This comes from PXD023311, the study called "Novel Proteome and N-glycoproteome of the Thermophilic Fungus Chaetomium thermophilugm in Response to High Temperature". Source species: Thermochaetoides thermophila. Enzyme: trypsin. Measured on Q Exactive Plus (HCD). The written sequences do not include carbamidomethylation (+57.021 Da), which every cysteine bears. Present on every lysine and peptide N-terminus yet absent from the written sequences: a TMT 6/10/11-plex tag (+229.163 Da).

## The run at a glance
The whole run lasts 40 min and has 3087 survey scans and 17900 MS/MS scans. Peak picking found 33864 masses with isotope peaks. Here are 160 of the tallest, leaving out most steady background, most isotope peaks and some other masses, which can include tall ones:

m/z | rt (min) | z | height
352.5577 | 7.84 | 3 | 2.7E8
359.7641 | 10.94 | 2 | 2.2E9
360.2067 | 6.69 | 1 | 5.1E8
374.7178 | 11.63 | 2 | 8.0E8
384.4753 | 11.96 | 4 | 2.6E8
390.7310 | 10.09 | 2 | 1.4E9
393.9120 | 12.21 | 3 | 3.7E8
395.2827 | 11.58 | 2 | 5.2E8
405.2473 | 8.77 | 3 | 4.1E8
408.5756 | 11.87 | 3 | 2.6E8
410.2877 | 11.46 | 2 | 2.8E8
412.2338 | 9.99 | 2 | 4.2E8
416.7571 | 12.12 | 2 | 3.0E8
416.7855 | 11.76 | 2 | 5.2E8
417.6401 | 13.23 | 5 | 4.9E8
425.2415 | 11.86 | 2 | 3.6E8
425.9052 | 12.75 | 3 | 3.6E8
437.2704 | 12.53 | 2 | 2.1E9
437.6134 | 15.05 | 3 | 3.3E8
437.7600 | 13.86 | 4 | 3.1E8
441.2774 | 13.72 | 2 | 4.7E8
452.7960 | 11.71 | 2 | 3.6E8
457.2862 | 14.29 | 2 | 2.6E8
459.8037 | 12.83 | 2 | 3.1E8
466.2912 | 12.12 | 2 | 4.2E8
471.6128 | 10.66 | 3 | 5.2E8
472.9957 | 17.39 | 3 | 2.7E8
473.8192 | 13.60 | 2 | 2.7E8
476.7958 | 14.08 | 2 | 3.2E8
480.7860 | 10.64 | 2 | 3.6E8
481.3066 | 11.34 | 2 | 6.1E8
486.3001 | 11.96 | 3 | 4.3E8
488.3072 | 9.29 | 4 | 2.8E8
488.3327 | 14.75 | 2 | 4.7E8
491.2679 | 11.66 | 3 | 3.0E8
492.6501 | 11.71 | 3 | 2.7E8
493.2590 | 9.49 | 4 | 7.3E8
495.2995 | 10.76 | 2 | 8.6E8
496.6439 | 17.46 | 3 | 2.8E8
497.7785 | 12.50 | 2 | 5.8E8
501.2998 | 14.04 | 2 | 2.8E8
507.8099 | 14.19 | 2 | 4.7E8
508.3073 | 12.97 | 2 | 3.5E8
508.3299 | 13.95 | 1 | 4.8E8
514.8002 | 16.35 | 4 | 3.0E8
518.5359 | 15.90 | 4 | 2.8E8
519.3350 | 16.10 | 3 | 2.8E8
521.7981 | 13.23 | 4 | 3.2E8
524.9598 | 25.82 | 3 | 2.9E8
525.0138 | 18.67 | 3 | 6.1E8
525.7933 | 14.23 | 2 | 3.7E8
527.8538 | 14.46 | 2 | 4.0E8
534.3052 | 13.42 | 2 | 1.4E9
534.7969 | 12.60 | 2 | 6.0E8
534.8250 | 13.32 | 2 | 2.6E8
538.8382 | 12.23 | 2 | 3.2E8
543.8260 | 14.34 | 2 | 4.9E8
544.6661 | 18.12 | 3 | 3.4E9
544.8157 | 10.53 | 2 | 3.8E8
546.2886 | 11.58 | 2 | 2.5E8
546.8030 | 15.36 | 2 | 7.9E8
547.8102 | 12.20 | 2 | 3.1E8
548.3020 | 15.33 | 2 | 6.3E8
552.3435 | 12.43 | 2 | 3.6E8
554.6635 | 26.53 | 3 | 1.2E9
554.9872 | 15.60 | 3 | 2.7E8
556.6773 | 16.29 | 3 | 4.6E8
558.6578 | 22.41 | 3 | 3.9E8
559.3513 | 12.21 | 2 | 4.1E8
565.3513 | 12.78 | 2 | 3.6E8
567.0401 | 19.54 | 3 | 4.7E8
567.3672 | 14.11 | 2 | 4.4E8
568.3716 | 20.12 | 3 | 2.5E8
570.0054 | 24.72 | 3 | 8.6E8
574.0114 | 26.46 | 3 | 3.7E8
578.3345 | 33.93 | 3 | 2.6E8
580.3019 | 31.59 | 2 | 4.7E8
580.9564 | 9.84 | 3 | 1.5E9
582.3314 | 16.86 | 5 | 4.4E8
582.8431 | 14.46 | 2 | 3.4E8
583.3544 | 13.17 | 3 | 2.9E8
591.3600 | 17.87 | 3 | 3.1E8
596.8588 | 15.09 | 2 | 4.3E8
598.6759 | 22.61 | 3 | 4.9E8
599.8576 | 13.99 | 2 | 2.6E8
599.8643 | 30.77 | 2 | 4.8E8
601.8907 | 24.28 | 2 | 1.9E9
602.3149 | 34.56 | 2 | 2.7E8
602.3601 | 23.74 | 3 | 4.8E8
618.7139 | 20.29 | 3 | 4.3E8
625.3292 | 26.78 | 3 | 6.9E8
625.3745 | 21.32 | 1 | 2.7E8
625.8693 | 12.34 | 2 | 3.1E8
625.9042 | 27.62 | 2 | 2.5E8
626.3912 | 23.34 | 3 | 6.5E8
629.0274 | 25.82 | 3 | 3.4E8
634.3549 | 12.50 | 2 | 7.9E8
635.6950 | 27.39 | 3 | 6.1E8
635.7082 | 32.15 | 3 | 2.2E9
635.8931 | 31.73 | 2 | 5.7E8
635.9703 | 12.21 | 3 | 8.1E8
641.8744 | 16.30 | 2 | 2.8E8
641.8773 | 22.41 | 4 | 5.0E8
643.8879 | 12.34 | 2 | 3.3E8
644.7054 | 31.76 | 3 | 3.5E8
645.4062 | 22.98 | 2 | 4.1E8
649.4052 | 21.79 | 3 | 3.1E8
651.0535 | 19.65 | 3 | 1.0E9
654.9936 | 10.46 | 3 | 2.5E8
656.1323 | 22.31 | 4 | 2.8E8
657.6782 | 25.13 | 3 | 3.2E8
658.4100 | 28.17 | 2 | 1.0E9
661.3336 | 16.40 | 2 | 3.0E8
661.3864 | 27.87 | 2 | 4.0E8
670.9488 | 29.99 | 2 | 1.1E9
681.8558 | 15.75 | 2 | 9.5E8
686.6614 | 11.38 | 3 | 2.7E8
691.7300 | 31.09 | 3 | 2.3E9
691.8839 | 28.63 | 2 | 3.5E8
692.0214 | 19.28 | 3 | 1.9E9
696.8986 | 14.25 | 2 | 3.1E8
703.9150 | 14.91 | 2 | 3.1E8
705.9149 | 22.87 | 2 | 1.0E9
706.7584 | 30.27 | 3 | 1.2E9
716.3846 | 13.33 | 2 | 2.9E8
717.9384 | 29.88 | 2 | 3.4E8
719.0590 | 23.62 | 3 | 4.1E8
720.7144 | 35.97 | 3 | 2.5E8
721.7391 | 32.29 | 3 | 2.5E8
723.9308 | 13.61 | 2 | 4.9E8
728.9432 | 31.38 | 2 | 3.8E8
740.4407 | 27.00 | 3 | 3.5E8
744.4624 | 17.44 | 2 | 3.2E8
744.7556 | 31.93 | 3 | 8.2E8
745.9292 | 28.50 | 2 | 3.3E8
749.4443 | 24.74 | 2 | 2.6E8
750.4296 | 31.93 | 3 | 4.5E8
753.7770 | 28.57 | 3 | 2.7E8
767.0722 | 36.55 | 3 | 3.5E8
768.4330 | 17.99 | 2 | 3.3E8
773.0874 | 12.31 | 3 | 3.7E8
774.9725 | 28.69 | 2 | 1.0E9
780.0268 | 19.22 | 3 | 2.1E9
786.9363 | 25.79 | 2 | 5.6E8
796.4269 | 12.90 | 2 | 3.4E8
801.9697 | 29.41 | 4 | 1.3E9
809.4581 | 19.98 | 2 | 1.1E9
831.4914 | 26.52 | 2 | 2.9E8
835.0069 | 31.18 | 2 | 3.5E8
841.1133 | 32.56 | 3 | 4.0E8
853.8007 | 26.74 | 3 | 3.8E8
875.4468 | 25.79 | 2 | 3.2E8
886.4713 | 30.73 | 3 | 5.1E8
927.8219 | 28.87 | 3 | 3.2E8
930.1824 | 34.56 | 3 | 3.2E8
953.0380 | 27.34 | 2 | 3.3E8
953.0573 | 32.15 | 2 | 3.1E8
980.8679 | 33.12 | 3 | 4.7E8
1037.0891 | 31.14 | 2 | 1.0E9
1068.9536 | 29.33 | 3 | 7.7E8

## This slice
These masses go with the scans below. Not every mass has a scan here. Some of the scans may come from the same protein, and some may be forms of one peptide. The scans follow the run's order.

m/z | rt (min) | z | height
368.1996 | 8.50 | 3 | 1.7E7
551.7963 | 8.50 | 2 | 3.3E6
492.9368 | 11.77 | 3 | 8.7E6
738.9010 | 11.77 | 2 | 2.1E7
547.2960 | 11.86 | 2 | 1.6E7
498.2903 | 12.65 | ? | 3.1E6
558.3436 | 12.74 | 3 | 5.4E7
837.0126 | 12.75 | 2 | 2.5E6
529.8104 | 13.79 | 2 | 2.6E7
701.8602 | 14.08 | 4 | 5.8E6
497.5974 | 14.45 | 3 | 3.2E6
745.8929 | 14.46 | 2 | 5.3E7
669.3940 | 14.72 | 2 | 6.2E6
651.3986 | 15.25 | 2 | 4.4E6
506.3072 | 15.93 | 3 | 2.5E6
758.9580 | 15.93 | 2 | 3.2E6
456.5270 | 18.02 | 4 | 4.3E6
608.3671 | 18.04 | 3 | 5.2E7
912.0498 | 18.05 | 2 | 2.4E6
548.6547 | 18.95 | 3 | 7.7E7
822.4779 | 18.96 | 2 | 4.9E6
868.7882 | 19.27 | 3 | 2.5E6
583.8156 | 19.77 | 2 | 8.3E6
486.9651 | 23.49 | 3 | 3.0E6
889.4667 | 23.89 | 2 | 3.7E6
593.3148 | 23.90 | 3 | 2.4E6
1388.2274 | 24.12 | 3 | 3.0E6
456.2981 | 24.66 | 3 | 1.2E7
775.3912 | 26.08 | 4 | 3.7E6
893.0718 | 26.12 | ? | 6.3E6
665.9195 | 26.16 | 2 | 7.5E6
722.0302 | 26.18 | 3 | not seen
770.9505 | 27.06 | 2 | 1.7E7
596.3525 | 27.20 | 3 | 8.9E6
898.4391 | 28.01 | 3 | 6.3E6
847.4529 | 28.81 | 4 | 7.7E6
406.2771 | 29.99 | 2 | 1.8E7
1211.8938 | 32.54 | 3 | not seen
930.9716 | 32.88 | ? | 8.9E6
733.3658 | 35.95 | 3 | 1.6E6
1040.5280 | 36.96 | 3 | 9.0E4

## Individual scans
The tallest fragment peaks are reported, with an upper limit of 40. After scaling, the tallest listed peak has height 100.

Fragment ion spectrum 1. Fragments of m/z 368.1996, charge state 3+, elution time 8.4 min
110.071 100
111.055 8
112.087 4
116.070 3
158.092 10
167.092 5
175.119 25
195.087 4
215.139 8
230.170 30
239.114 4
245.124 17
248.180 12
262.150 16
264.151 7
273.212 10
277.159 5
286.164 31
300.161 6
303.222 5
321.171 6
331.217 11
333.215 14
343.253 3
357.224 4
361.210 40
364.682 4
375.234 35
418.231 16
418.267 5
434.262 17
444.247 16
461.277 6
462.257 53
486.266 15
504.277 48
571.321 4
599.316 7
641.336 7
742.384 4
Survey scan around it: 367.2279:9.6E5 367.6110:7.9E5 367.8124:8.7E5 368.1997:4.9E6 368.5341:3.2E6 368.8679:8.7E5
Match: MTHELSR
P(correct): 99%
What each peak is:
110.071 → Imm-H
112.087 → Imm-R-NH3
158.092 → y_1-NH3
175.119 → y_1
230.170 → tag ion
239.114 → int(TH)
245.124 → y_2-NH3
262.150 → y_2
300.161 → b_3²⁺
321.171 → y_5²⁺
333.215 → a_1
357.224 → y_3-H2O
361.210 → b_1
364.682 → b_4²⁺
375.234 → y_3
434.262 → a_2
444.247 → b_2-H2O
462.257 → b_2
486.266 → y_4-H2O
504.277 → y_4
571.321 → a_3
599.316 → b_3
641.336 → y_5
742.384 → y_6

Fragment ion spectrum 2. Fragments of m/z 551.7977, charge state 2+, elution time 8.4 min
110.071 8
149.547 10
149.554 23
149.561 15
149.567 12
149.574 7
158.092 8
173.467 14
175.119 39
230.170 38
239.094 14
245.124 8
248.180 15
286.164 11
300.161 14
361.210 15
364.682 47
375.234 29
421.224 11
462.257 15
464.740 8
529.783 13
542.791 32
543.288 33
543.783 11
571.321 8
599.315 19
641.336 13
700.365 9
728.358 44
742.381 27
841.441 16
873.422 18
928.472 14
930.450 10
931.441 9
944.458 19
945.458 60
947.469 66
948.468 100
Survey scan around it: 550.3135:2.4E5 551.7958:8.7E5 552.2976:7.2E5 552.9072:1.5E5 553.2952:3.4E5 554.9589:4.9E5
The same neutral mass as scan 1, in a different charge state and at about the same time. The peaks in common include scan 1's b_1, b_2, b_3, b_4²⁺, y_1, y_3, y_5 and y_6.
Match: MTHELSR
P(correct): 99%
What each peak is:
110.071 → Imm-H
158.092 → y_1-NH3
175.119 → y_1
230.170 → tag ion
245.124 → y_2-NH3
361.210 → b_1
364.682 → b_4²⁺
375.234 → y_3
421.224 → b_5²⁺
462.257 → b_2
464.740 → b_6²⁺
542.791 → parent-H2O²⁺
543.288 → parent-NH3²⁺
571.321 → a_3
599.315 → b_3
641.336 → y_5
700.365 → a_4
728.358 → b_4
742.381 → y_6
841.441 → b_5
928.472 → b_6

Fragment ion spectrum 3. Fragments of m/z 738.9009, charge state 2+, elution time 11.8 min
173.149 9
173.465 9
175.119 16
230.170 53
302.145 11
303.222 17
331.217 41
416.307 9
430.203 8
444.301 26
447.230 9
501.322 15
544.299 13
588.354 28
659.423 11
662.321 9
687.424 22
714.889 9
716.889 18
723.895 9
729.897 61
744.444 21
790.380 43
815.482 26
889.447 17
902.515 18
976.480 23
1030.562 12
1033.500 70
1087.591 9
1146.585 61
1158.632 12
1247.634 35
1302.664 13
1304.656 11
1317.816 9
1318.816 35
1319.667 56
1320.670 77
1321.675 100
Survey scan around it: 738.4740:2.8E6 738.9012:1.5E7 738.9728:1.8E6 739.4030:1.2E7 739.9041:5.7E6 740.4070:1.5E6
Match: TLGSVGASQGAGSR
P(correct): 99%
What each peak is:
175.119 → y_1
230.170 → tag ion
302.145 → y_3-NH3
303.222 → a_1
331.217 → b_1
416.307 → a_2
430.203 → y_5-NH3
444.301 → b_2
447.230 → y_5
501.322 → b_3
588.354 → b_4
662.321 → y_7
687.424 → b_5
729.897 → parent-H2O²⁺
744.444 → b_6
790.380 → y_9
815.482 → b_7
889.447 → y_10
902.515 → b_8
976.480 → y_11
1030.562 → b_9
1033.500 → y_12
1087.591 → b_10
1146.585 → y_13
1158.632 → b_11

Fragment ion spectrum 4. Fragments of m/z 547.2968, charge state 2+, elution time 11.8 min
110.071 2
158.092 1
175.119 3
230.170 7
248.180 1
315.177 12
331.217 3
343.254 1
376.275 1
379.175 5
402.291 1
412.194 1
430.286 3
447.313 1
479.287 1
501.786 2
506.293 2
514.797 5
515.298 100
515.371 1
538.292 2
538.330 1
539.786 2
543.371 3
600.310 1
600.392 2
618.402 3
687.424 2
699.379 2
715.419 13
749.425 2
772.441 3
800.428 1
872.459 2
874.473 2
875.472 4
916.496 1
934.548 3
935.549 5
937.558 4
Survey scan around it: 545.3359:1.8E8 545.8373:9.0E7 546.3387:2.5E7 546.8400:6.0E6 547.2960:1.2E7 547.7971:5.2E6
Match: TVLGN[Deamidated]GM[Oxidation]R
P(correct): 99%
What each peak is:
158.092 → y_1-NH3
175.119 → y_1
230.170 → tag ion
315.177 → y_3-CH4SO
331.217 → b_1
379.175 → y_3
402.291 → a_2
430.286 → b_2
515.298 → parent-CH4SO²⁺
515.371 → a_3
538.292 → parent-H2O²⁺
543.371 → b_3
600.310 → y_6-CH4SO
600.392 → b_4
687.424 → a_5
699.379 → y_7-CH4SO
715.419 → b_5
772.441 → b_6

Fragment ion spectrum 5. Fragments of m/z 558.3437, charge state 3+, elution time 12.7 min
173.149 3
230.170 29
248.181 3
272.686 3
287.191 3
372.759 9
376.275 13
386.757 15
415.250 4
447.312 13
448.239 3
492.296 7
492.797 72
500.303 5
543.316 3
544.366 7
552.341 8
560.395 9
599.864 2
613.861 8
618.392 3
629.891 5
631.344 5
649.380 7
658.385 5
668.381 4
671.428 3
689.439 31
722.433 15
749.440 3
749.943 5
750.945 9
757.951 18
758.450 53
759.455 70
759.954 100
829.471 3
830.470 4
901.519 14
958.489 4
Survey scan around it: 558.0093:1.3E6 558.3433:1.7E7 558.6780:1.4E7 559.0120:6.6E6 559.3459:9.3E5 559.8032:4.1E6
Match: GQKPDELAK
P(correct): 99%
What each peak is:
230.170 → tag ion
287.191 → b_1
376.275 → y_1
386.757 → b_3²⁺
415.250 → b_2
447.312 → y_2
492.797 → b_5²⁺
552.341 → parent-H2O³⁺
560.395 → y_3
613.861 → b_7²⁺
629.891 → y_7²⁺
649.380 → b_8²⁺
671.428 → y_4-H2O
689.439 → y_4
901.519 → y_6

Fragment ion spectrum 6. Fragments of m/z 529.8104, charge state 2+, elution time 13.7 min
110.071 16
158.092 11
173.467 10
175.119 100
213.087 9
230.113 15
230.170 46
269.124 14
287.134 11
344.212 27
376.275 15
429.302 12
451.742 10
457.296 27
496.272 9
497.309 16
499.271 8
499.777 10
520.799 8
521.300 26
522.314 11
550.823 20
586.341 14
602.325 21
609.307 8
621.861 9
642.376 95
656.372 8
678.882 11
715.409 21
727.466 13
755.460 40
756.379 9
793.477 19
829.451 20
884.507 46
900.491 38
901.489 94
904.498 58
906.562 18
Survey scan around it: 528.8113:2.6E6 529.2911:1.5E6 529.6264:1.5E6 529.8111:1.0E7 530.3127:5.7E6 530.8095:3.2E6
Match: NIANIER
P(correct): 95%
What each peak is:
158.092 → y_1-NH3
175.119 → y_1
230.170 → tag ion
287.134 → y_2-NH3
344.212 → b_1
429.302 → a_2
457.296 → b_2
521.300 → parent-NH3²⁺
602.325 → y_5
642.376 → b_4
715.409 → y_6
727.466 → a_5
755.460 → b_5
884.507 → b_6

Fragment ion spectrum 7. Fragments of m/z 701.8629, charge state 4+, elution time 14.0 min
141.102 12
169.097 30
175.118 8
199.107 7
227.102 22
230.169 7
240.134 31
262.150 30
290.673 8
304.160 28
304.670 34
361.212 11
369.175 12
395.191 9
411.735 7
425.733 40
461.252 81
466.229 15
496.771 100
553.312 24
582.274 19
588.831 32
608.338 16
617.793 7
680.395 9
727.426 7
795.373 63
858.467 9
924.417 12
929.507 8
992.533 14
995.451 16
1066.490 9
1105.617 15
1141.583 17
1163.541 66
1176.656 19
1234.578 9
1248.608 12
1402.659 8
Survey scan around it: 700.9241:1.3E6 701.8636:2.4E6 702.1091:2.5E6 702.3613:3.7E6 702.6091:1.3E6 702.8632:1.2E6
Match: GSPHIEAAIAPEPAAPAAEPAHADER
P(correct): 90%
What each peak is:
141.102 → int(AP-CO)
169.097 → int(AP)
175.118 → y_1
199.107 → int(PE-CO)
227.102 → int(PE)
230.169 → tag ion
240.134 → int(PAA)
304.160 → y_2
304.670 → b_4²⁺
361.212 → b_5²⁺
369.175 → int(EPAA)
395.191 → int(APEP)
425.733 → b_6²⁺
461.252 → b_7²⁺
466.229 → int(PEPAA)
496.771 → b_8²⁺
553.312 → b_9²⁺
582.274 → y_11²⁺
588.831 → b_10²⁺
608.338 → b_4
617.793 → y_12²⁺
795.373 → y_7
924.417 → y_8
992.533 → b_8
995.451 → y_9
1066.490 → y_10
1105.617 → b_9
1163.541 → y_11
1176.656 → b_10
1234.578 → y_12
1402.659 → y_14

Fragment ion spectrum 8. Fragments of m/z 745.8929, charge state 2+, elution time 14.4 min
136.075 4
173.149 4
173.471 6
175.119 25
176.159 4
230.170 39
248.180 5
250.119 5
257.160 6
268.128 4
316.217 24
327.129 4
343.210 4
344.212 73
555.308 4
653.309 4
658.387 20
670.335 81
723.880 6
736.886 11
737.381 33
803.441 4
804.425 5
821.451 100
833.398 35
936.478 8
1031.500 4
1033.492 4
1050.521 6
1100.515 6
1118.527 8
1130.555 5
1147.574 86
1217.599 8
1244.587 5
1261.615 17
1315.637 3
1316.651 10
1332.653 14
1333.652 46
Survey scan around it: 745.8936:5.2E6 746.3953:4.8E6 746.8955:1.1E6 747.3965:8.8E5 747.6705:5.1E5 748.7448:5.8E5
Match: NPNDYPTSVVR
P(correct): 99%
What each peak is:
136.075 → Imm-Y
175.119 → y_1
230.170 → tag ion
257.160 → y_2-NH3
316.217 → a_1
327.129 → int(PND)
344.212 → b_1
555.308 → b_3
653.309 → b_4-NH3
658.387 → y_6
670.335 → b_4
736.886 → parent-H2O²⁺
737.381 → parent-NH3²⁺
803.441 → y_7-H2O
804.425 → y_7-NH3
821.451 → y_7
833.398 → b_5
936.478 → y_8
1031.500 → b_7
1033.492 → y_9-NH3
1050.521 → y_9
1100.515 → b_8-H2O
1118.527 → b_8
1130.555 → y_10-NH3
1147.574 → y_10
1217.599 → b_9

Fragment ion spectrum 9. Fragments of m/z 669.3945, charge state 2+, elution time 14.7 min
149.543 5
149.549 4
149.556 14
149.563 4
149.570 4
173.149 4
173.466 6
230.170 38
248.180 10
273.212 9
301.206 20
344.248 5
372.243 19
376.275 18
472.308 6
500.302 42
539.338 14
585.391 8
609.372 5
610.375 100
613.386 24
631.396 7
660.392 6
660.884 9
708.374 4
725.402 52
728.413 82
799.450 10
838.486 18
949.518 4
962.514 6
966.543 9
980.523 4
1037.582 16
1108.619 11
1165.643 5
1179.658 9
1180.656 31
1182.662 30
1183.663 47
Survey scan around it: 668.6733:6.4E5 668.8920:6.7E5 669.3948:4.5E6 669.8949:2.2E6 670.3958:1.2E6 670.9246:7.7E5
Match: AAQIN[Deamidated]AYK
P(correct): 99%
What each peak is:
230.170 → tag ion
273.212 → a_1
301.206 → b_1
344.248 → a_2
372.243 → b_2
376.275 → y_1
472.308 → a_3
500.302 → b_3
539.338 → y_2
585.391 → a_4
610.375 → y_3
613.386 → b_4
660.392 → parent-H2O²⁺
660.884 → parent-NH3²⁺
708.374 → y_4-NH3
725.402 → y_4
728.413 → b_5
799.450 → b_6
838.486 → y_5
949.518 → y_6-NH3
962.514 → b_7
966.543 → y_6
1037.582 → y_7

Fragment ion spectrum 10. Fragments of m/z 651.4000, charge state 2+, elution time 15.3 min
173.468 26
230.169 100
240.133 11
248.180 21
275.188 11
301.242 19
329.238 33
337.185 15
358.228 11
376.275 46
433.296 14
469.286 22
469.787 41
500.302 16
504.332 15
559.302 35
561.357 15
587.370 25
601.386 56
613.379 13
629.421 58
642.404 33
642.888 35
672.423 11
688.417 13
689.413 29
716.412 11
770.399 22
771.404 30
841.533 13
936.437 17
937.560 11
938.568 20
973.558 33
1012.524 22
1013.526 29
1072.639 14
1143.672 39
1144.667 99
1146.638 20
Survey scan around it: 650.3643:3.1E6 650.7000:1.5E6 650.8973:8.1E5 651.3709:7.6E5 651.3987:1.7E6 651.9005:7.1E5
Match: VGNLGAGAGK
P(correct): 99%
What each peak is:
230.169 → tag ion
301.242 → a_1
329.238 → b_1
376.275 → y_1
433.296 → y_2
500.302 → b_3
504.332 → y_3
561.357 → y_4
613.379 → b_4
642.888 → parent-NH3²⁺
689.413 → y_6
973.558 → y_9

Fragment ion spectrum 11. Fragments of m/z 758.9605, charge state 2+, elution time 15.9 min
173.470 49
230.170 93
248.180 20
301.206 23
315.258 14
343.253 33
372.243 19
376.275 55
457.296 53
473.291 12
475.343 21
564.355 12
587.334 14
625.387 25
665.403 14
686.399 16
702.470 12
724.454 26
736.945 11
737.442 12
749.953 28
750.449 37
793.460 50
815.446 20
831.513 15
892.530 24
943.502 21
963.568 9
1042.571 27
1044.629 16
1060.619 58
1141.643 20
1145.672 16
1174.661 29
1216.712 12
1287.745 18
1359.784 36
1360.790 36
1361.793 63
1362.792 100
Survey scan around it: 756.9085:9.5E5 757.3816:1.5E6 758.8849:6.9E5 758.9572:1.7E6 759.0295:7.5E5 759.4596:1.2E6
Match: LNPAVGATSTK
P(correct): 95%
What each peak is:
230.170 → tag ion
315.258 → a_1
343.253 → b_1
376.275 → y_1
457.296 → b_2
564.355 → y_3
625.387 → b_4
665.403 → y_4
724.454 → b_5
749.953 → parent-H2O²⁺
750.449 → parent-NH3²⁺
793.460 → y_6
892.530 → y_7
963.568 → y_8
1060.619 → y_9
1141.643 → b_10
1174.661 → y_10
Likely also present: AATGGVEQVVK, charge 2, m/z 758.96; its peaks: b_2 372.243, b_3 473.291, y_2 475.343, b_5 587.334, b_6 686.399, y_4 702.470, b_7 815.446, y_5 831.513, b_8 943.502, b_9 1042.571, y_8 1044.629, y_9 1145.672, y_10 1216.712

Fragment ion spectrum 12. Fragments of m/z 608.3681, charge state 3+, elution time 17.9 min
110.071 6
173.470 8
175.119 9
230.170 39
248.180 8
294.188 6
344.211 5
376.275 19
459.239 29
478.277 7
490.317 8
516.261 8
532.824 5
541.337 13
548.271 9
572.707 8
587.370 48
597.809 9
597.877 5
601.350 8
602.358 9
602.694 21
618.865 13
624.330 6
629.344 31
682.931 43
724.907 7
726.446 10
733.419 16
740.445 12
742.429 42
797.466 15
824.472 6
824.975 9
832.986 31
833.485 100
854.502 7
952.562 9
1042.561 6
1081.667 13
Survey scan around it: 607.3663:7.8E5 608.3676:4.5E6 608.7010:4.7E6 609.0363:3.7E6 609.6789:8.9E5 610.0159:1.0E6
Match: NDGILPLQRPNK
P(correct): 99%
What each peak is:
230.170 → tag ion
294.188 → y_3²⁺
344.211 → b_1
376.275 → y_1
459.239 → b_2
490.317 → y_2
516.261 → b_3
532.824 → y_7-NH3²⁺
541.337 → y_7²⁺
587.370 → y_3
597.877 → y_8²⁺
601.350 → a_4
602.358 → parent-H2O³⁺
602.694 → parent-NH3³⁺
618.865 → b_9²⁺
629.344 → b_4
682.931 → y_10²⁺
726.446 → y_4-NH3
740.445 → y_11²⁺
742.429 → b_5
854.502 → y_5-NH3
952.562 → b_7
1081.667 → y_7

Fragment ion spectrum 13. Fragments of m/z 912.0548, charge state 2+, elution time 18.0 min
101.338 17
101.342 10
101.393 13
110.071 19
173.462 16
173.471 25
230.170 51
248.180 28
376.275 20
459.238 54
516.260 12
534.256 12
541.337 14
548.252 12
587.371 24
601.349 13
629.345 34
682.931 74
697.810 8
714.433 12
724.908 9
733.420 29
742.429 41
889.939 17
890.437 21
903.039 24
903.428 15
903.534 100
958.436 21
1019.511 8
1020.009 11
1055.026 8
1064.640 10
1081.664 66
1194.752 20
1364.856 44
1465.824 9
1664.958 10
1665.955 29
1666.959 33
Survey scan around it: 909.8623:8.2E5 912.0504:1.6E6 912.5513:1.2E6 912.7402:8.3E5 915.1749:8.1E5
The same neutral mass as scan 12, in a different charge state and at about the same time. Recurring here: that scan's b_3, b_4, b_5, y_1, y_3, y_7, y_7²⁺ and y_10²⁺.
Match: NDGILPLQRPNK
P(correct): 90%
What each peak is:
230.170 → tag ion
376.275 → y_1
459.238 → b_2
516.260 → b_3
541.337 → y_7²⁺
587.371 → y_3
601.349 → a_4
629.345 → b_4
682.931 → y_10²⁺
714.433 → a_5
742.429 → b_5
903.039 → parent-H2O²⁺
903.534 → parent-NH3²⁺
1064.640 → y_7-NH3
1081.664 → y_7
1194.752 → y_8
1364.856 → y_10

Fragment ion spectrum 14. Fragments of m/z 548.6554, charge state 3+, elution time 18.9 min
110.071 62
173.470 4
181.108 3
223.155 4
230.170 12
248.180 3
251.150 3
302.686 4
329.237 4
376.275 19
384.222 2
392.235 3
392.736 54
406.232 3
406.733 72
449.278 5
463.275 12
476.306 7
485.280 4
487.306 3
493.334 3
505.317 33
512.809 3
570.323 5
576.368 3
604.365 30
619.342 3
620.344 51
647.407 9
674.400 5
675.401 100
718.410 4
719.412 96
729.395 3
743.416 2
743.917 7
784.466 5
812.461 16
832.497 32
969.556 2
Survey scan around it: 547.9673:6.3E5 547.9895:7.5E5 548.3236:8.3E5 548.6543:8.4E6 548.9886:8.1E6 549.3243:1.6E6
Match: VFQAHIVDEK
P(correct): 99%
What each peak is:
110.071 → Imm-H
223.155 → int(HI-CO)
230.170 → tag ion
251.150 → int(HI)
329.237 → b_1
376.275 → y_1
406.733 → b_5²⁺
463.275 → b_6²⁺
476.306 → b_2
485.280 → y_6²⁺
487.306 → y_2-H2O
505.317 → y_2
512.809 → b_7²⁺
570.323 → b_8²⁺
576.368 → a_3
604.365 → b_3
620.344 → y_3
647.407 → a_4
675.401 → b_4
719.412 → y_4
784.466 → a_5
812.461 → b_5
832.497 → y_5
969.556 → y_6

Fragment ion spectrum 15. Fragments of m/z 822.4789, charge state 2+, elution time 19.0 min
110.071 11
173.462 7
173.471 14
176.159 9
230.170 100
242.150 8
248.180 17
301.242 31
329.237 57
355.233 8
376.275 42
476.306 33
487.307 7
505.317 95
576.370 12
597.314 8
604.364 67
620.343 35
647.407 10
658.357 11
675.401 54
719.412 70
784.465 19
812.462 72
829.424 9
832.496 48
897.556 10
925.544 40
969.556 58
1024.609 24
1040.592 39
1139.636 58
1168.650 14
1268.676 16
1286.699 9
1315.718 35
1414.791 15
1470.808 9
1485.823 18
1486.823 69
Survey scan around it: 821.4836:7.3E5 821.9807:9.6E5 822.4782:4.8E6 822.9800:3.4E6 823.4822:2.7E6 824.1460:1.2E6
The same neutral mass as scan 14, in a different charge state and at about the same time. The peaks in common include scan 14's b_4, b_5, y_1, y_2, y_3, y_4, y_5 and y_6.
Match: VFQAHIVDEK
P(correct): 99%
What each peak is:
110.071 → Imm-H
230.170 → tag ion
301.242 → a_1
329.237 → b_1
376.275 → y_1
476.306 → b_2
487.307 → y_2-H2O
505.317 → y_2
576.370 → a_3
604.364 → b_3
620.343 → y_3
647.407 → a_4
658.357 → y_9²⁺
675.401 → b_4
719.412 → y_4
784.465 → a_5
812.462 → b_5
832.496 → y_5
925.544 → b_6
969.556 → y_6
1024.609 → b_7
1040.592 → y_7
1139.636 → b_8
1168.650 → y_8
1268.676 → b_9
1315.718 → y_9

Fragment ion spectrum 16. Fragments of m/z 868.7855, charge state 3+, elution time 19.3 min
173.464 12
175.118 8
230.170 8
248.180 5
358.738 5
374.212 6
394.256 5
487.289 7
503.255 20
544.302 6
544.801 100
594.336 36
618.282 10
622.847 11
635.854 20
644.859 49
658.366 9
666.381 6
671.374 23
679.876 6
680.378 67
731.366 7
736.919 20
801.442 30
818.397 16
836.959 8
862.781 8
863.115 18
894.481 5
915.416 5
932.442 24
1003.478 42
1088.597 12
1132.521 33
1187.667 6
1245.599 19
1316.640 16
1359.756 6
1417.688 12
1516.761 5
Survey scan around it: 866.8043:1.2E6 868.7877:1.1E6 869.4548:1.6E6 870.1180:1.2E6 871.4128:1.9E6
Match: KEAGEDVTALEANSLDEQAR
P(correct): 99%
What each peak is:
175.118 → y_1
230.170 → tag ion
358.738 → b_2²⁺
374.212 → y_3
394.256 → b_3²⁺
487.289 → b_5²⁺
503.255 → y_4
544.801 → b_6²⁺
594.336 → b_7²⁺
618.282 → y_5
635.854 → b_8-H2O²⁺
644.859 → b_8²⁺
671.374 → b_9-H2O²⁺
680.378 → b_9²⁺
731.366 → y_6
736.919 → b_10²⁺
801.442 → b_11²⁺
818.397 → y_7
836.959 → b_12²⁺
862.781 → parent-H2O³⁺
863.115 → parent-NH3³⁺
915.416 → y_8-NH3
932.442 → y_8
1003.478 → y_9
1088.597 → b_6
1132.521 → y_10
1187.667 → b_7
1245.599 → y_11
1316.640 → y_12
1359.756 → b_9
1417.688 → y_13
1516.761 → y_14

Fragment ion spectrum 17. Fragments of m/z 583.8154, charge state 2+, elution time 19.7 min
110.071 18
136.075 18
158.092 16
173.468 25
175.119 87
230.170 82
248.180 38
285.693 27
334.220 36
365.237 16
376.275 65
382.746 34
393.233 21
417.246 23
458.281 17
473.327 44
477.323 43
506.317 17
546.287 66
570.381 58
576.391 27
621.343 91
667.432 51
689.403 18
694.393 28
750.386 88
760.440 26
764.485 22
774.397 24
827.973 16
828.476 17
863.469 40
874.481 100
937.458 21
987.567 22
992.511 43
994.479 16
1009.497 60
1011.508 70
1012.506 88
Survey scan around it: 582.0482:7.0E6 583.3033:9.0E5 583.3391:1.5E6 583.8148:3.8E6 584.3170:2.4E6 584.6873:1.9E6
Match: YIDELER
P(correct): 99%
What each peak is:
136.075 → Imm-Y
158.092 → y_1-NH3
175.119 → y_1
230.170 → tag ion
365.237 → a_1
393.233 → b_1
417.246 → y_3
506.317 → b_2
546.287 → y_4
621.343 → b_3
750.386 → b_4
774.397 → y_6
863.469 → b_5
992.511 → b_6

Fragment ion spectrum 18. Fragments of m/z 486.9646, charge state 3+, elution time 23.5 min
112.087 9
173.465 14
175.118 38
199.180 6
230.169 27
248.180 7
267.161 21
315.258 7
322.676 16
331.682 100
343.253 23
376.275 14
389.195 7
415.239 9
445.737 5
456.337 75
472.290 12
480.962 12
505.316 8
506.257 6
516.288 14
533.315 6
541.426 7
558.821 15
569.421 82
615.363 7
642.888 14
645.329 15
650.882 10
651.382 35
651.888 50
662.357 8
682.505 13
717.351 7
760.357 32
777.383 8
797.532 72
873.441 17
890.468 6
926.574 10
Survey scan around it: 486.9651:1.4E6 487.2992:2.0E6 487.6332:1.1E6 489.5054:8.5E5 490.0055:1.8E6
Match: LLILDETTRR
P(correct): 99%
What each peak is:
112.087 → Imm-R-NH3
175.118 → y_1
230.169 → tag ion
267.161 → y_4²⁺
315.258 → a_1
322.676 → y_5-H2O²⁺
331.682 → y_5²⁺
343.253 → b_1
389.195 → y_6²⁺
415.239 → y_3-NH3
445.737 → y_7²⁺
456.337 → b_2
480.962 → parent-H2O³⁺
516.288 → y_4-NH3
533.315 → y_4
541.426 → a_3
558.821 → y_9²⁺
569.421 → b_3
642.888 → b_9²⁺
645.329 → y_5-NH3
662.357 → y_5
682.505 → b_4
760.357 → y_6-NH3
777.383 → y_6
797.532 → b_5
873.441 → y_7-NH3
890.468 → y_7
926.574 → b_6

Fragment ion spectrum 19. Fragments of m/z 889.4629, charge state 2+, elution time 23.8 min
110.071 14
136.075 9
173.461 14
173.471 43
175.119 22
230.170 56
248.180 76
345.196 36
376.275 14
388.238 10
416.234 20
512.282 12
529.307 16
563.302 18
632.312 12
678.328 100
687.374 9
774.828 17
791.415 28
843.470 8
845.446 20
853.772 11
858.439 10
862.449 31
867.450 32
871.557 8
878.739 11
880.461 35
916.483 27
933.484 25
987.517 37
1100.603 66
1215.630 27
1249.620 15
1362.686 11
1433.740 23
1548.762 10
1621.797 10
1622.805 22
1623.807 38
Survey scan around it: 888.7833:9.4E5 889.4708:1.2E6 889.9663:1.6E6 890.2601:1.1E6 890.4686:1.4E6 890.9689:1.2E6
Match: DAFDIAAGTGTPIGSR
P(correct): 99%
What each peak is:
175.119 → y_1
230.170 → tag ion
345.196 → b_1
388.238 → a_2
416.234 → b_2
512.282 → y_5-NH3
529.307 → y_5
563.302 → b_3
678.328 → b_4
687.374 → y_7
791.415 → b_5
845.446 → y_9
862.449 → b_6
880.461 → parent-H2O²⁺
916.483 → y_10
933.484 → b_7
987.517 → y_11
1100.603 → y_12
1215.630 → y_13
1249.620 → b_11
1362.686 → y_14
1433.740 → y_15

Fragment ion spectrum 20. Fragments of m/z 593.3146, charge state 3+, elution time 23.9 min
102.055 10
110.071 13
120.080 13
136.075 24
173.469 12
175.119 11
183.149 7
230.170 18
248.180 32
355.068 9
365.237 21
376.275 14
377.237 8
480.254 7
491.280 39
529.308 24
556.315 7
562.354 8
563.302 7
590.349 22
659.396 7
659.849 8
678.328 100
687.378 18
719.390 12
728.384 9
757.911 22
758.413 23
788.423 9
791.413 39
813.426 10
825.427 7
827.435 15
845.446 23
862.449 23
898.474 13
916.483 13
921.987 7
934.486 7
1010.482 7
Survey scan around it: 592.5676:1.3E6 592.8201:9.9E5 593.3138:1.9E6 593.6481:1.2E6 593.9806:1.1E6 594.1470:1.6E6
Same neutral mass as scan 19, at another charge and at about the same time. Recurring here: that scan's b_4, b_5, b_6, y_1, y_5, y_7, y_9 and y_10.
Match: DAFDIAAGTGTPIGSR
P(correct): 99%
What each peak is:
120.080 → Imm-F
175.119 → y_1
230.170 → tag ion
529.308 → y_5
563.302 → b_3
678.328 → b_4
687.378 → y_7
788.423 → y_8
791.413 → b_5
827.435 → y_9-H2O
845.446 → y_9
862.449 → b_6
898.474 → y_10-H2O
916.483 → y_10

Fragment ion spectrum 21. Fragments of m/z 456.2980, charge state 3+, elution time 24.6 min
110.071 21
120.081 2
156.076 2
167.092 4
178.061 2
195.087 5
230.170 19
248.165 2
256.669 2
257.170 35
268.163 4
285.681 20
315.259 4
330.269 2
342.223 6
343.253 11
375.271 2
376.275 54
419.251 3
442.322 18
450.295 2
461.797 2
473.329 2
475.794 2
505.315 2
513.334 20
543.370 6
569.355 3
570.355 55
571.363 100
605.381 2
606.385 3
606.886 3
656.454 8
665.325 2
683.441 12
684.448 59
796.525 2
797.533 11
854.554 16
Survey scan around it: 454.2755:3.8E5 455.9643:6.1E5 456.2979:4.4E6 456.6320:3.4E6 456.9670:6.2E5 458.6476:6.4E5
Match: IVELLGHK
P(correct): 99%
What each peak is:
110.071 → Imm-H
167.092 → int(GH-CO)
195.087 → int(GH)
230.170 → tag ion
257.170 → y_2²⁺
285.681 → y_3²⁺
315.259 → a_1
342.223 → y_4²⁺
343.253 → b_1
376.275 → y_1
442.322 → b_2
450.295 → parent-H2O³⁺
513.334 → y_2
543.370 → a_3
570.355 → y_3
571.363 → b_3
656.454 → a_4
683.441 → y_4
684.448 → b_4
796.525 → y_5
797.533 → b_5
854.554 → b_6

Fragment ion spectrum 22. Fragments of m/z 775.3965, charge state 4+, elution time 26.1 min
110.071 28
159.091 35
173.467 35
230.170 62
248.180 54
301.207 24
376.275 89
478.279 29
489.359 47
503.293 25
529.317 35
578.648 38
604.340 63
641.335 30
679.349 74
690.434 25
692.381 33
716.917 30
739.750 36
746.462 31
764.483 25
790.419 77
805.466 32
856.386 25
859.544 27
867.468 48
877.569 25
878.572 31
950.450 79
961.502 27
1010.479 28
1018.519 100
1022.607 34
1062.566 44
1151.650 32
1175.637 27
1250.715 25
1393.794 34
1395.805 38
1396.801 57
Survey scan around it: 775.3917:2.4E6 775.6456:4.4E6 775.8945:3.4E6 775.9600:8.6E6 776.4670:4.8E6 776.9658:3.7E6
Match: EKKDEDWDMGNICWTLTNR
P(correct): 90%
What each peak is:
159.091 → Imm-W
230.170 → tag ion
478.279 → b_6³⁺
503.293 → y_4
578.648 → b_8³⁺
604.340 → y_5
641.335 → b_10³⁺
679.349 → b_11³⁺
716.917 → b_6²⁺
790.419 → y_6
867.468 → b_8²⁺
950.450 → y_7
961.502 → b_10²⁺
1018.519 → b_11²⁺

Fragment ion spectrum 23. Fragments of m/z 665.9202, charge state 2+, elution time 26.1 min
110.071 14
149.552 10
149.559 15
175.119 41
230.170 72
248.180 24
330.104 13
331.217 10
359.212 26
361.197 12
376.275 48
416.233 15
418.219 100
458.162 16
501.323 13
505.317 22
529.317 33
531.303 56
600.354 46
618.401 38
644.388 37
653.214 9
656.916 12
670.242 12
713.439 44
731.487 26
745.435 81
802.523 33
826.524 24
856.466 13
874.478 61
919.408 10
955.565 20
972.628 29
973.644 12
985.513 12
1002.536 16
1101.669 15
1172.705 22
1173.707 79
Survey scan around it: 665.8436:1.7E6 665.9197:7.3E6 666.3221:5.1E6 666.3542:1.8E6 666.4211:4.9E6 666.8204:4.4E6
Match: EGLAILEK
P(correct): 99%
What each peak is:
230.170 → tag ion
331.217 → a_1
359.212 → b_1
376.275 → y_1
416.233 → b_2
501.323 → a_3
505.317 → y_2
529.317 → b_3
600.354 → b_4
618.401 → y_3
656.916 → parent-H2O²⁺
713.439 → b_5
731.487 → y_4
802.523 → y_5
826.524 → b_6
955.565 → b_7
972.628 → y_7

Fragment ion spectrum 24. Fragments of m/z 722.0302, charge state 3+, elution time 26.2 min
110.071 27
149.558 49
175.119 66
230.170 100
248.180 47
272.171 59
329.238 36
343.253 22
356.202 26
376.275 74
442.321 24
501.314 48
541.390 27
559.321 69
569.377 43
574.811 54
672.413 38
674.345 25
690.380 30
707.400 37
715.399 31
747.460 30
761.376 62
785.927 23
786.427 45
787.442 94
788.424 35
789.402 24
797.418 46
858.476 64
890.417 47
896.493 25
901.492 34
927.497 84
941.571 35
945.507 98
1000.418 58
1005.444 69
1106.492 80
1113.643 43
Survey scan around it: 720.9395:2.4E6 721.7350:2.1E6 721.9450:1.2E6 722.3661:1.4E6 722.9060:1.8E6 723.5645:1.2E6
Match: LESLDASLTDESDSTVPR
P(correct): 99%
What each peak is:
175.119 → y_1
230.170 → tag ion
272.171 → y_2
343.253 → b_1
672.413 → b_4
674.345 → y_6
761.376 → y_7
787.442 → b_5
858.476 → b_6
890.417 → y_8
927.497 → b_7-H2O
945.507 → b_7
1005.444 → y_9
1106.492 → y_10

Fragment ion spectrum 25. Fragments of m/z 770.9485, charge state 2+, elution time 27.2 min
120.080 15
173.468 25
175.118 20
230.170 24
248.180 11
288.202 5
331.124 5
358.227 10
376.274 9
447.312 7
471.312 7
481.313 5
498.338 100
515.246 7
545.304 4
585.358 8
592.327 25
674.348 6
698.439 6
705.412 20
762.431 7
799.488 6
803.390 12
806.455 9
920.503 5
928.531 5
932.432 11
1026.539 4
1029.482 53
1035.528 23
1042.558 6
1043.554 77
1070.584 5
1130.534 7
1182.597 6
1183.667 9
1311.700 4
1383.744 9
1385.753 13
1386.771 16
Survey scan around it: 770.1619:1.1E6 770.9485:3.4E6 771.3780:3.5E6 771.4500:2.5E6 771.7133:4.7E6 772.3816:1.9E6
Match: QLNLTEDPLLR
P(correct): 99%
What each peak is:
175.118 → y_1
230.170 → tag ion
288.202 → y_2
358.227 → b_1
471.312 → b_2
481.313 → y_4-NH3
498.338 → y_4
585.358 → b_3
698.439 → b_4
762.431 → parent-NH3²⁺
799.488 → b_5
928.531 → b_6
1026.539 → b_7-NH3
1043.554 → b_7
1070.584 → y_9
1183.667 → y_10
Likely also present: TFNITNDFTPEEEEQIR, charge 3, m/z 771.38; its peaks: y_4 545.304, b_3 592.327, y_5 674.348, b_4 705.412, y_6 803.390, b_5 806.455, b_6 920.503, y_7 932.432, y_8 1029.482, b_7 1035.528, y_9 1130.534, b_8 1182.597

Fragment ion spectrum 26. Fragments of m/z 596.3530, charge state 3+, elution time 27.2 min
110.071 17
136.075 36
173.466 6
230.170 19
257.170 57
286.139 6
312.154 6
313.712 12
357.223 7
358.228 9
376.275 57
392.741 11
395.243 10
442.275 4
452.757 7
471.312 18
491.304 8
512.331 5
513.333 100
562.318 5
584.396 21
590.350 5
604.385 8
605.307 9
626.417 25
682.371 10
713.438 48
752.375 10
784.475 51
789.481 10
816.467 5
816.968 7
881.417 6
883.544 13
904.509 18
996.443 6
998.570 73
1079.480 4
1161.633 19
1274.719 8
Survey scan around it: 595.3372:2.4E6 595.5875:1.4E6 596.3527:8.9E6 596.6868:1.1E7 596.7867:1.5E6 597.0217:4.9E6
Match: QILEAVDYLHK
P(correct): 99%
What each peak is:
110.071 → Imm-H
136.075 → Imm-Y
230.170 → tag ion
257.170 → y_2²⁺
286.139 → int(AVD)
313.712 → y_3²⁺
358.228 → b_1
376.275 → y_1
395.243 → y_4²⁺
452.757 → y_5²⁺
471.312 → b_2
513.333 → y_2
584.396 → b_3
590.350 → parent-H2O³⁺
626.417 → y_3
713.438 → b_4
784.475 → b_5
789.481 → y_4
883.544 → b_6
904.509 → y_5
998.570 → b_7
1161.633 → b_8
1274.719 → b_9

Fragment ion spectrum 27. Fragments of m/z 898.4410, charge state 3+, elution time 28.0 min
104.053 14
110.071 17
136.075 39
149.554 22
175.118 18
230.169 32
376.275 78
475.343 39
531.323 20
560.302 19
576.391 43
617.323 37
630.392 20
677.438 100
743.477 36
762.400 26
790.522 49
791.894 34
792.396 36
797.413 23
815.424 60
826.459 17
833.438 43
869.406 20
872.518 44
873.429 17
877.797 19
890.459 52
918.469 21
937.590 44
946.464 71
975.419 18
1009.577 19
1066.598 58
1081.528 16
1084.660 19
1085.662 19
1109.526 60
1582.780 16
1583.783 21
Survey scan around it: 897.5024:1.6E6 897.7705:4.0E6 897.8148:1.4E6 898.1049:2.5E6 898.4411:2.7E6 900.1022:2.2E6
Match: SGWGPTMYPCCVGHEIVGTVVR via the M+2 peak
P(correct): 99%
What each peak is:
104.053 → Imm-M
110.071 → Imm-H
136.075 → Imm-Y
175.118 → y_1
230.169 → tag ion
531.323 → y_5
560.302 → b_3
617.323 → b_4
630.392 → y_6
743.477 → y_7
791.894 → y_14²⁺
792.396 → y_14²⁺ iso1
797.413 → b_6-H2O
815.424 → b_6
872.518 → y_8
873.429 → y_15²⁺
918.469 → a_7
946.464 → b_7
1009.577 → y_9
1066.598 → y_10
1081.528 → a_8
1109.526 → b_8
1582.780 → y_14
1583.783 → y_14 iso1

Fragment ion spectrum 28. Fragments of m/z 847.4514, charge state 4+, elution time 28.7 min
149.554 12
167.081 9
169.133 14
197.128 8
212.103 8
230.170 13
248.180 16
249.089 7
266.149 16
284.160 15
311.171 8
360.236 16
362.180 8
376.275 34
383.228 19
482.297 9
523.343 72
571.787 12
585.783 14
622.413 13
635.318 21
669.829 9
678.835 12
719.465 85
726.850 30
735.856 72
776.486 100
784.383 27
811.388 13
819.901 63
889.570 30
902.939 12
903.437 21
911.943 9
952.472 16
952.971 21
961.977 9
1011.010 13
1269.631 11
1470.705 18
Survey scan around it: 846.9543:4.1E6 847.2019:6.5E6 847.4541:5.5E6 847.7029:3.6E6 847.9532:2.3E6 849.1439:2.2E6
Match: no reliable match

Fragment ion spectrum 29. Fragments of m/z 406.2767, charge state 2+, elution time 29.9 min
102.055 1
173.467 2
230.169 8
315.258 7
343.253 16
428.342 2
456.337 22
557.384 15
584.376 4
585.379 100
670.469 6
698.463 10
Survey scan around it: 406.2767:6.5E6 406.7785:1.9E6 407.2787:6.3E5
Match: not identified

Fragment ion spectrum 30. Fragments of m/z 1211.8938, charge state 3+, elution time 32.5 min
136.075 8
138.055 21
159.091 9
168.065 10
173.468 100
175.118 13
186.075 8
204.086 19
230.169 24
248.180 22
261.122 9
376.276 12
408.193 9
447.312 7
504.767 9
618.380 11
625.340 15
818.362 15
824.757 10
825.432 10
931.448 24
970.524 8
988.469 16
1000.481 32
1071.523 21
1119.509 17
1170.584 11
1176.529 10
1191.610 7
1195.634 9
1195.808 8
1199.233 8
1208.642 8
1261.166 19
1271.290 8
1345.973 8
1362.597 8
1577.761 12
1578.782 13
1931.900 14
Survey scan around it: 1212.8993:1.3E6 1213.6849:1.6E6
Match: GCNEGALGMGWGSGTVEYPYFVAPYDALHER via the M+1 peak
P(correct): 90%
What each peak is:
136.075 → Imm-Y
159.091 → Imm-W
175.118 → y_1
230.169 → tag ion
408.193 → int(PYF)
625.340 → y_5
818.362 → b_6
931.448 → b_7
988.469 → b_8
1000.481 → y_8
1071.523 → y_9
1119.509 → b_9
1170.584 → y_10
1176.529 → b_10
1362.597 → b_11
1577.761 → y_13

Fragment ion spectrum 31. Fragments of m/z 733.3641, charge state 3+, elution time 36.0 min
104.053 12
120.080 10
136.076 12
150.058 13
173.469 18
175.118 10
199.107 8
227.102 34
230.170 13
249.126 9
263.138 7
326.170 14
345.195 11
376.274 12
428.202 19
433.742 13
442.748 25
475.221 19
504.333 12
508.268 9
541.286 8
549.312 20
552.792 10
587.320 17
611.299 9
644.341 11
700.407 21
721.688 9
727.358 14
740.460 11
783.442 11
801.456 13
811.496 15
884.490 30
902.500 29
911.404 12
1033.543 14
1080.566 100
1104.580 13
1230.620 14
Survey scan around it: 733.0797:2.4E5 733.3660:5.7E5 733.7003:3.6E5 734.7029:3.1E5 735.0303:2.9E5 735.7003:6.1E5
Match: DELLTTMAGSLGYAAPEVM
P(correct): 99%
What each peak is:
104.053 → Imm-M
136.076 → Imm-Y
150.058 → y_1
230.170 → tag ion
249.126 → y_2
326.170 → int(PEV)
345.195 → b_1
475.221 → y_4
587.320 → b_3
700.407 → b_4
727.358 → parent-H2O³⁺
783.442 → b_5-H2O
801.456 → b_5
884.490 → b_6-H2O
902.500 → b_6
1033.543 → b_7
1104.580 → b_8
1230.620 → b_10-H2O

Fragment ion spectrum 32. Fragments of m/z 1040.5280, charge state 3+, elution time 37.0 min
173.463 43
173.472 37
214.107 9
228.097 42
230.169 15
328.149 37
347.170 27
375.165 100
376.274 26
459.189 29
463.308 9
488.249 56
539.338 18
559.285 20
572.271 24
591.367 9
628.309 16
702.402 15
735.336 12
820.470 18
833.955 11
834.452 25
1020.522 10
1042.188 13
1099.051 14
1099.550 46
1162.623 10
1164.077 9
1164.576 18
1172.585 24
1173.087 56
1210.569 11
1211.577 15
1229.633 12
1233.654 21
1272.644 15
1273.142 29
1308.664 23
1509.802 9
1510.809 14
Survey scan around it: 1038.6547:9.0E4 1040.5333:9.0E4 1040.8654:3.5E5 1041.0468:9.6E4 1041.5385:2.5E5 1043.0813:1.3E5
Match: no peptide assigned

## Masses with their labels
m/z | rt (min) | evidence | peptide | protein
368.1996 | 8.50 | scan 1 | MTHELSR | arginine--tRNA ligase (G0S8Q1)
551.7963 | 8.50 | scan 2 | MTHELSR | arginine--tRNA ligase (G0S8Q1)
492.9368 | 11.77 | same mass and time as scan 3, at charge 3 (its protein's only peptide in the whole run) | TLGSVGASQGAGSR | Large ribosomal subunit protein uL3m (G0RZD0) (rests on one peptide)
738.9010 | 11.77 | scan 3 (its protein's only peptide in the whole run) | TLGSVGASQGAGSR | Large ribosomal subunit protein uL3m (G0RZD0) (rests on one peptide)
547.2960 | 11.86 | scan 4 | TVLGN[Deamidated]GM[Oxidation]R | arginine--tRNA ligase (G0S8Q1)
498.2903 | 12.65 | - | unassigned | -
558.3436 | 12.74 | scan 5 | GQKPDELAK | arginine--tRNA ligase (G0S8Q1)
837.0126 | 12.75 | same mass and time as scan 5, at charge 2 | GQKPDELAK | arginine--tRNA ligase (G0S8Q1)
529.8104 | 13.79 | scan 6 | NIANIER | 2,5-diamino-6-ribosylamino-4(3H)-pyrimidinone 5'-phosphate reductase (G0S5K8)
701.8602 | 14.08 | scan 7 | GSPHIEAAIAPEPAAPAAEPAHADER | 3-isopropylmalate dehydratase (G0S3Q4)
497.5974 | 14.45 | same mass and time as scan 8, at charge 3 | NPNDYPTSVVR | Beta-glucosidase cel3A (G0SG40)
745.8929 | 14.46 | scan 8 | NPNDYPTSVVR | Beta-glucosidase cel3A (G0SG40)
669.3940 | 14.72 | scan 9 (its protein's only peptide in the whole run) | AAQIN[Deamidated]AYK | GTPase rac-like protein (G0S1B9) (rests on one peptide)
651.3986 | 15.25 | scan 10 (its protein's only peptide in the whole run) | VGNLGAGAGK | Uncharacterized protein (G0SF59) (rests on one peptide)
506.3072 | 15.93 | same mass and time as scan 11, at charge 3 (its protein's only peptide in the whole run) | LNPAVGATSTK | Uncharacterized protein (G0SFR5) (rests on one peptide)
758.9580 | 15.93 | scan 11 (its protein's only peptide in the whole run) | LNPAVGATSTK | Uncharacterized protein (G0SFR5) (rests on one peptide)
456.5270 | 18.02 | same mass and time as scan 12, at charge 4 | NDGILPLQRPNK | Beta-glucosidase cel3A (G0SG40)
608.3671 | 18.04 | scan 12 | NDGILPLQRPNK | Beta-glucosidase cel3A (G0SG40)
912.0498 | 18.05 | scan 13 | NDGILPLQRPNK | Beta-glucosidase cel3A (G0SG40)
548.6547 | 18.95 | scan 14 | VFQAHIVDEK | 3-isopropylmalate dehydratase (G0S3Q4)
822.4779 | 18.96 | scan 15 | VFQAHIVDEK | 3-isopropylmalate dehydratase (G0S3Q4)
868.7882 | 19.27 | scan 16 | KEAGEDVTALEANSLDEQAR | arginine--tRNA ligase (G0S8Q1)
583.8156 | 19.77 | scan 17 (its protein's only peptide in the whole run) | YIDELER | Putative calcium-dependent phospholipid binding protein (G0S004) (rests on one peptide)
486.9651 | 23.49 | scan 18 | LLILDETTRR | 2,5-diamino-6-ribosylamino-4(3H)-pyrimidinone 5'-phosphate reductase (G0S5K8)
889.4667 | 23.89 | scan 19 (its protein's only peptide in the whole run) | DAFDIAAGTGTPIGSR | Uncharacterized protein (G0S9J7) (rests on one peptide)
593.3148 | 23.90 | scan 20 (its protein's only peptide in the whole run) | DAFDIAAGTGTPIGSR | Uncharacterized protein (G0S9J7) (rests on one peptide)
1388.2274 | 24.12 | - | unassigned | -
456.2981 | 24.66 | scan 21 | IVELLGHK | arginine--tRNA ligase (G0S8Q1)
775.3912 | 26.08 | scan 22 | EKKDEDWDMGNICWTLTNR | 1,4-alpha-glucan-branching enzyme (G0RYC8)
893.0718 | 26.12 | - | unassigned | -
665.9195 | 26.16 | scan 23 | EGLAILEK | Zn(2)-C6 fungal-type domain-containing protein (G0SC00)
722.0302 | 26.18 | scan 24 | LESLDASLTDESDSTVPR | Zn(2)-C6 fungal-type domain-containing protein (G0SC00)
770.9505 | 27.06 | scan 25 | QLNLTEDPLLR | 1,4-alpha-glucan-branching enzyme (G0RYC8)
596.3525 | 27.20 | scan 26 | QILEAVDYLHK | calcium/calmodulin-dependent protein kinase (G0SCM6)
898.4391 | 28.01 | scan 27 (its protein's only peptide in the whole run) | SGWGPTMYPCCVGHEIVGTVVR via the M+2 peak | alcohol dehydrogenase (NADP(+)) (G0RYU3) (rests on one peptide)
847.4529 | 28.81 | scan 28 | unassigned | -
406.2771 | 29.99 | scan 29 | unassigned | -
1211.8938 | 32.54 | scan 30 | GCNEGALGMGWGSGTVEYPYFVAPYDALHER via the M+1 peak | Beta-glucosidase cel3A (G0SG40)
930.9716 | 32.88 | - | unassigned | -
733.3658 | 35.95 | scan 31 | DELLTTMAGSLGYAAPEVM | calcium/calmodulin-dependent protein kinase (G0SCM6)
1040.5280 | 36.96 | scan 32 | unassigned | -

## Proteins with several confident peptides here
- Scans 1, 2, 4, 5, 16 and 21: 5 peptides of arginine--tRNA ligase (CTHT_0039930, G0S8Q1, Chaetomium thermophilum). These scans cover residues 84-92, 257-276, 417-424, 589-595 and 622-629 of its 639 residues.
- Scans 6 and 18: 2 peptides of 2,5-diamino-6-ribosylamino-4(3H)-pyrimidinone 5'-phosphate reductase (CTHT_0033310, G0S5K8, Chaetomium thermophilum). These scans cover residues 421-430 and 445-451 of its 1122 residues.
- Scans 7, 14 and 15: 2 peptides of 3-isopropylmalate dehydratase (CTHT_0030240, G0S3Q4, Chaetomium thermophilum). These scans cover residues 15-24 and 484-509 of its 783 residues.
- Scans 8, 12, 13 and 30: 3 peptides of Beta-glucosidase cel3A (CTHT_0064940, G0SG40, Chaetomium thermophilum). These scans cover residues 362-373, 395-425 and 558-568 of its 734 residues.
- Scans 22 and 25: 2 peptides of 1,4-alpha-glucan-branching enzyme (CTHT_0006230, G0RYC8, Chaetomium thermophilum). These scans cover residues 459-477 and 576-586 of its 716 residues.
- Scans 23 and 24: 2 peptides of Zn(2)-C6 fungal-type domain-containing protein (CTHT_0055390, G0SC00, Chaetomium thermophilum). These scans cover residues 91-108 and 615-622 of its 653 residues.
- Scans 26 and 31: 2 peptides of calcium/calmodulin-dependent protein kinase (CTHT_0057770, G0SCM6, Chaetomium thermophilum). These scans cover residues 125-135 and 174-192 of its 413 residues.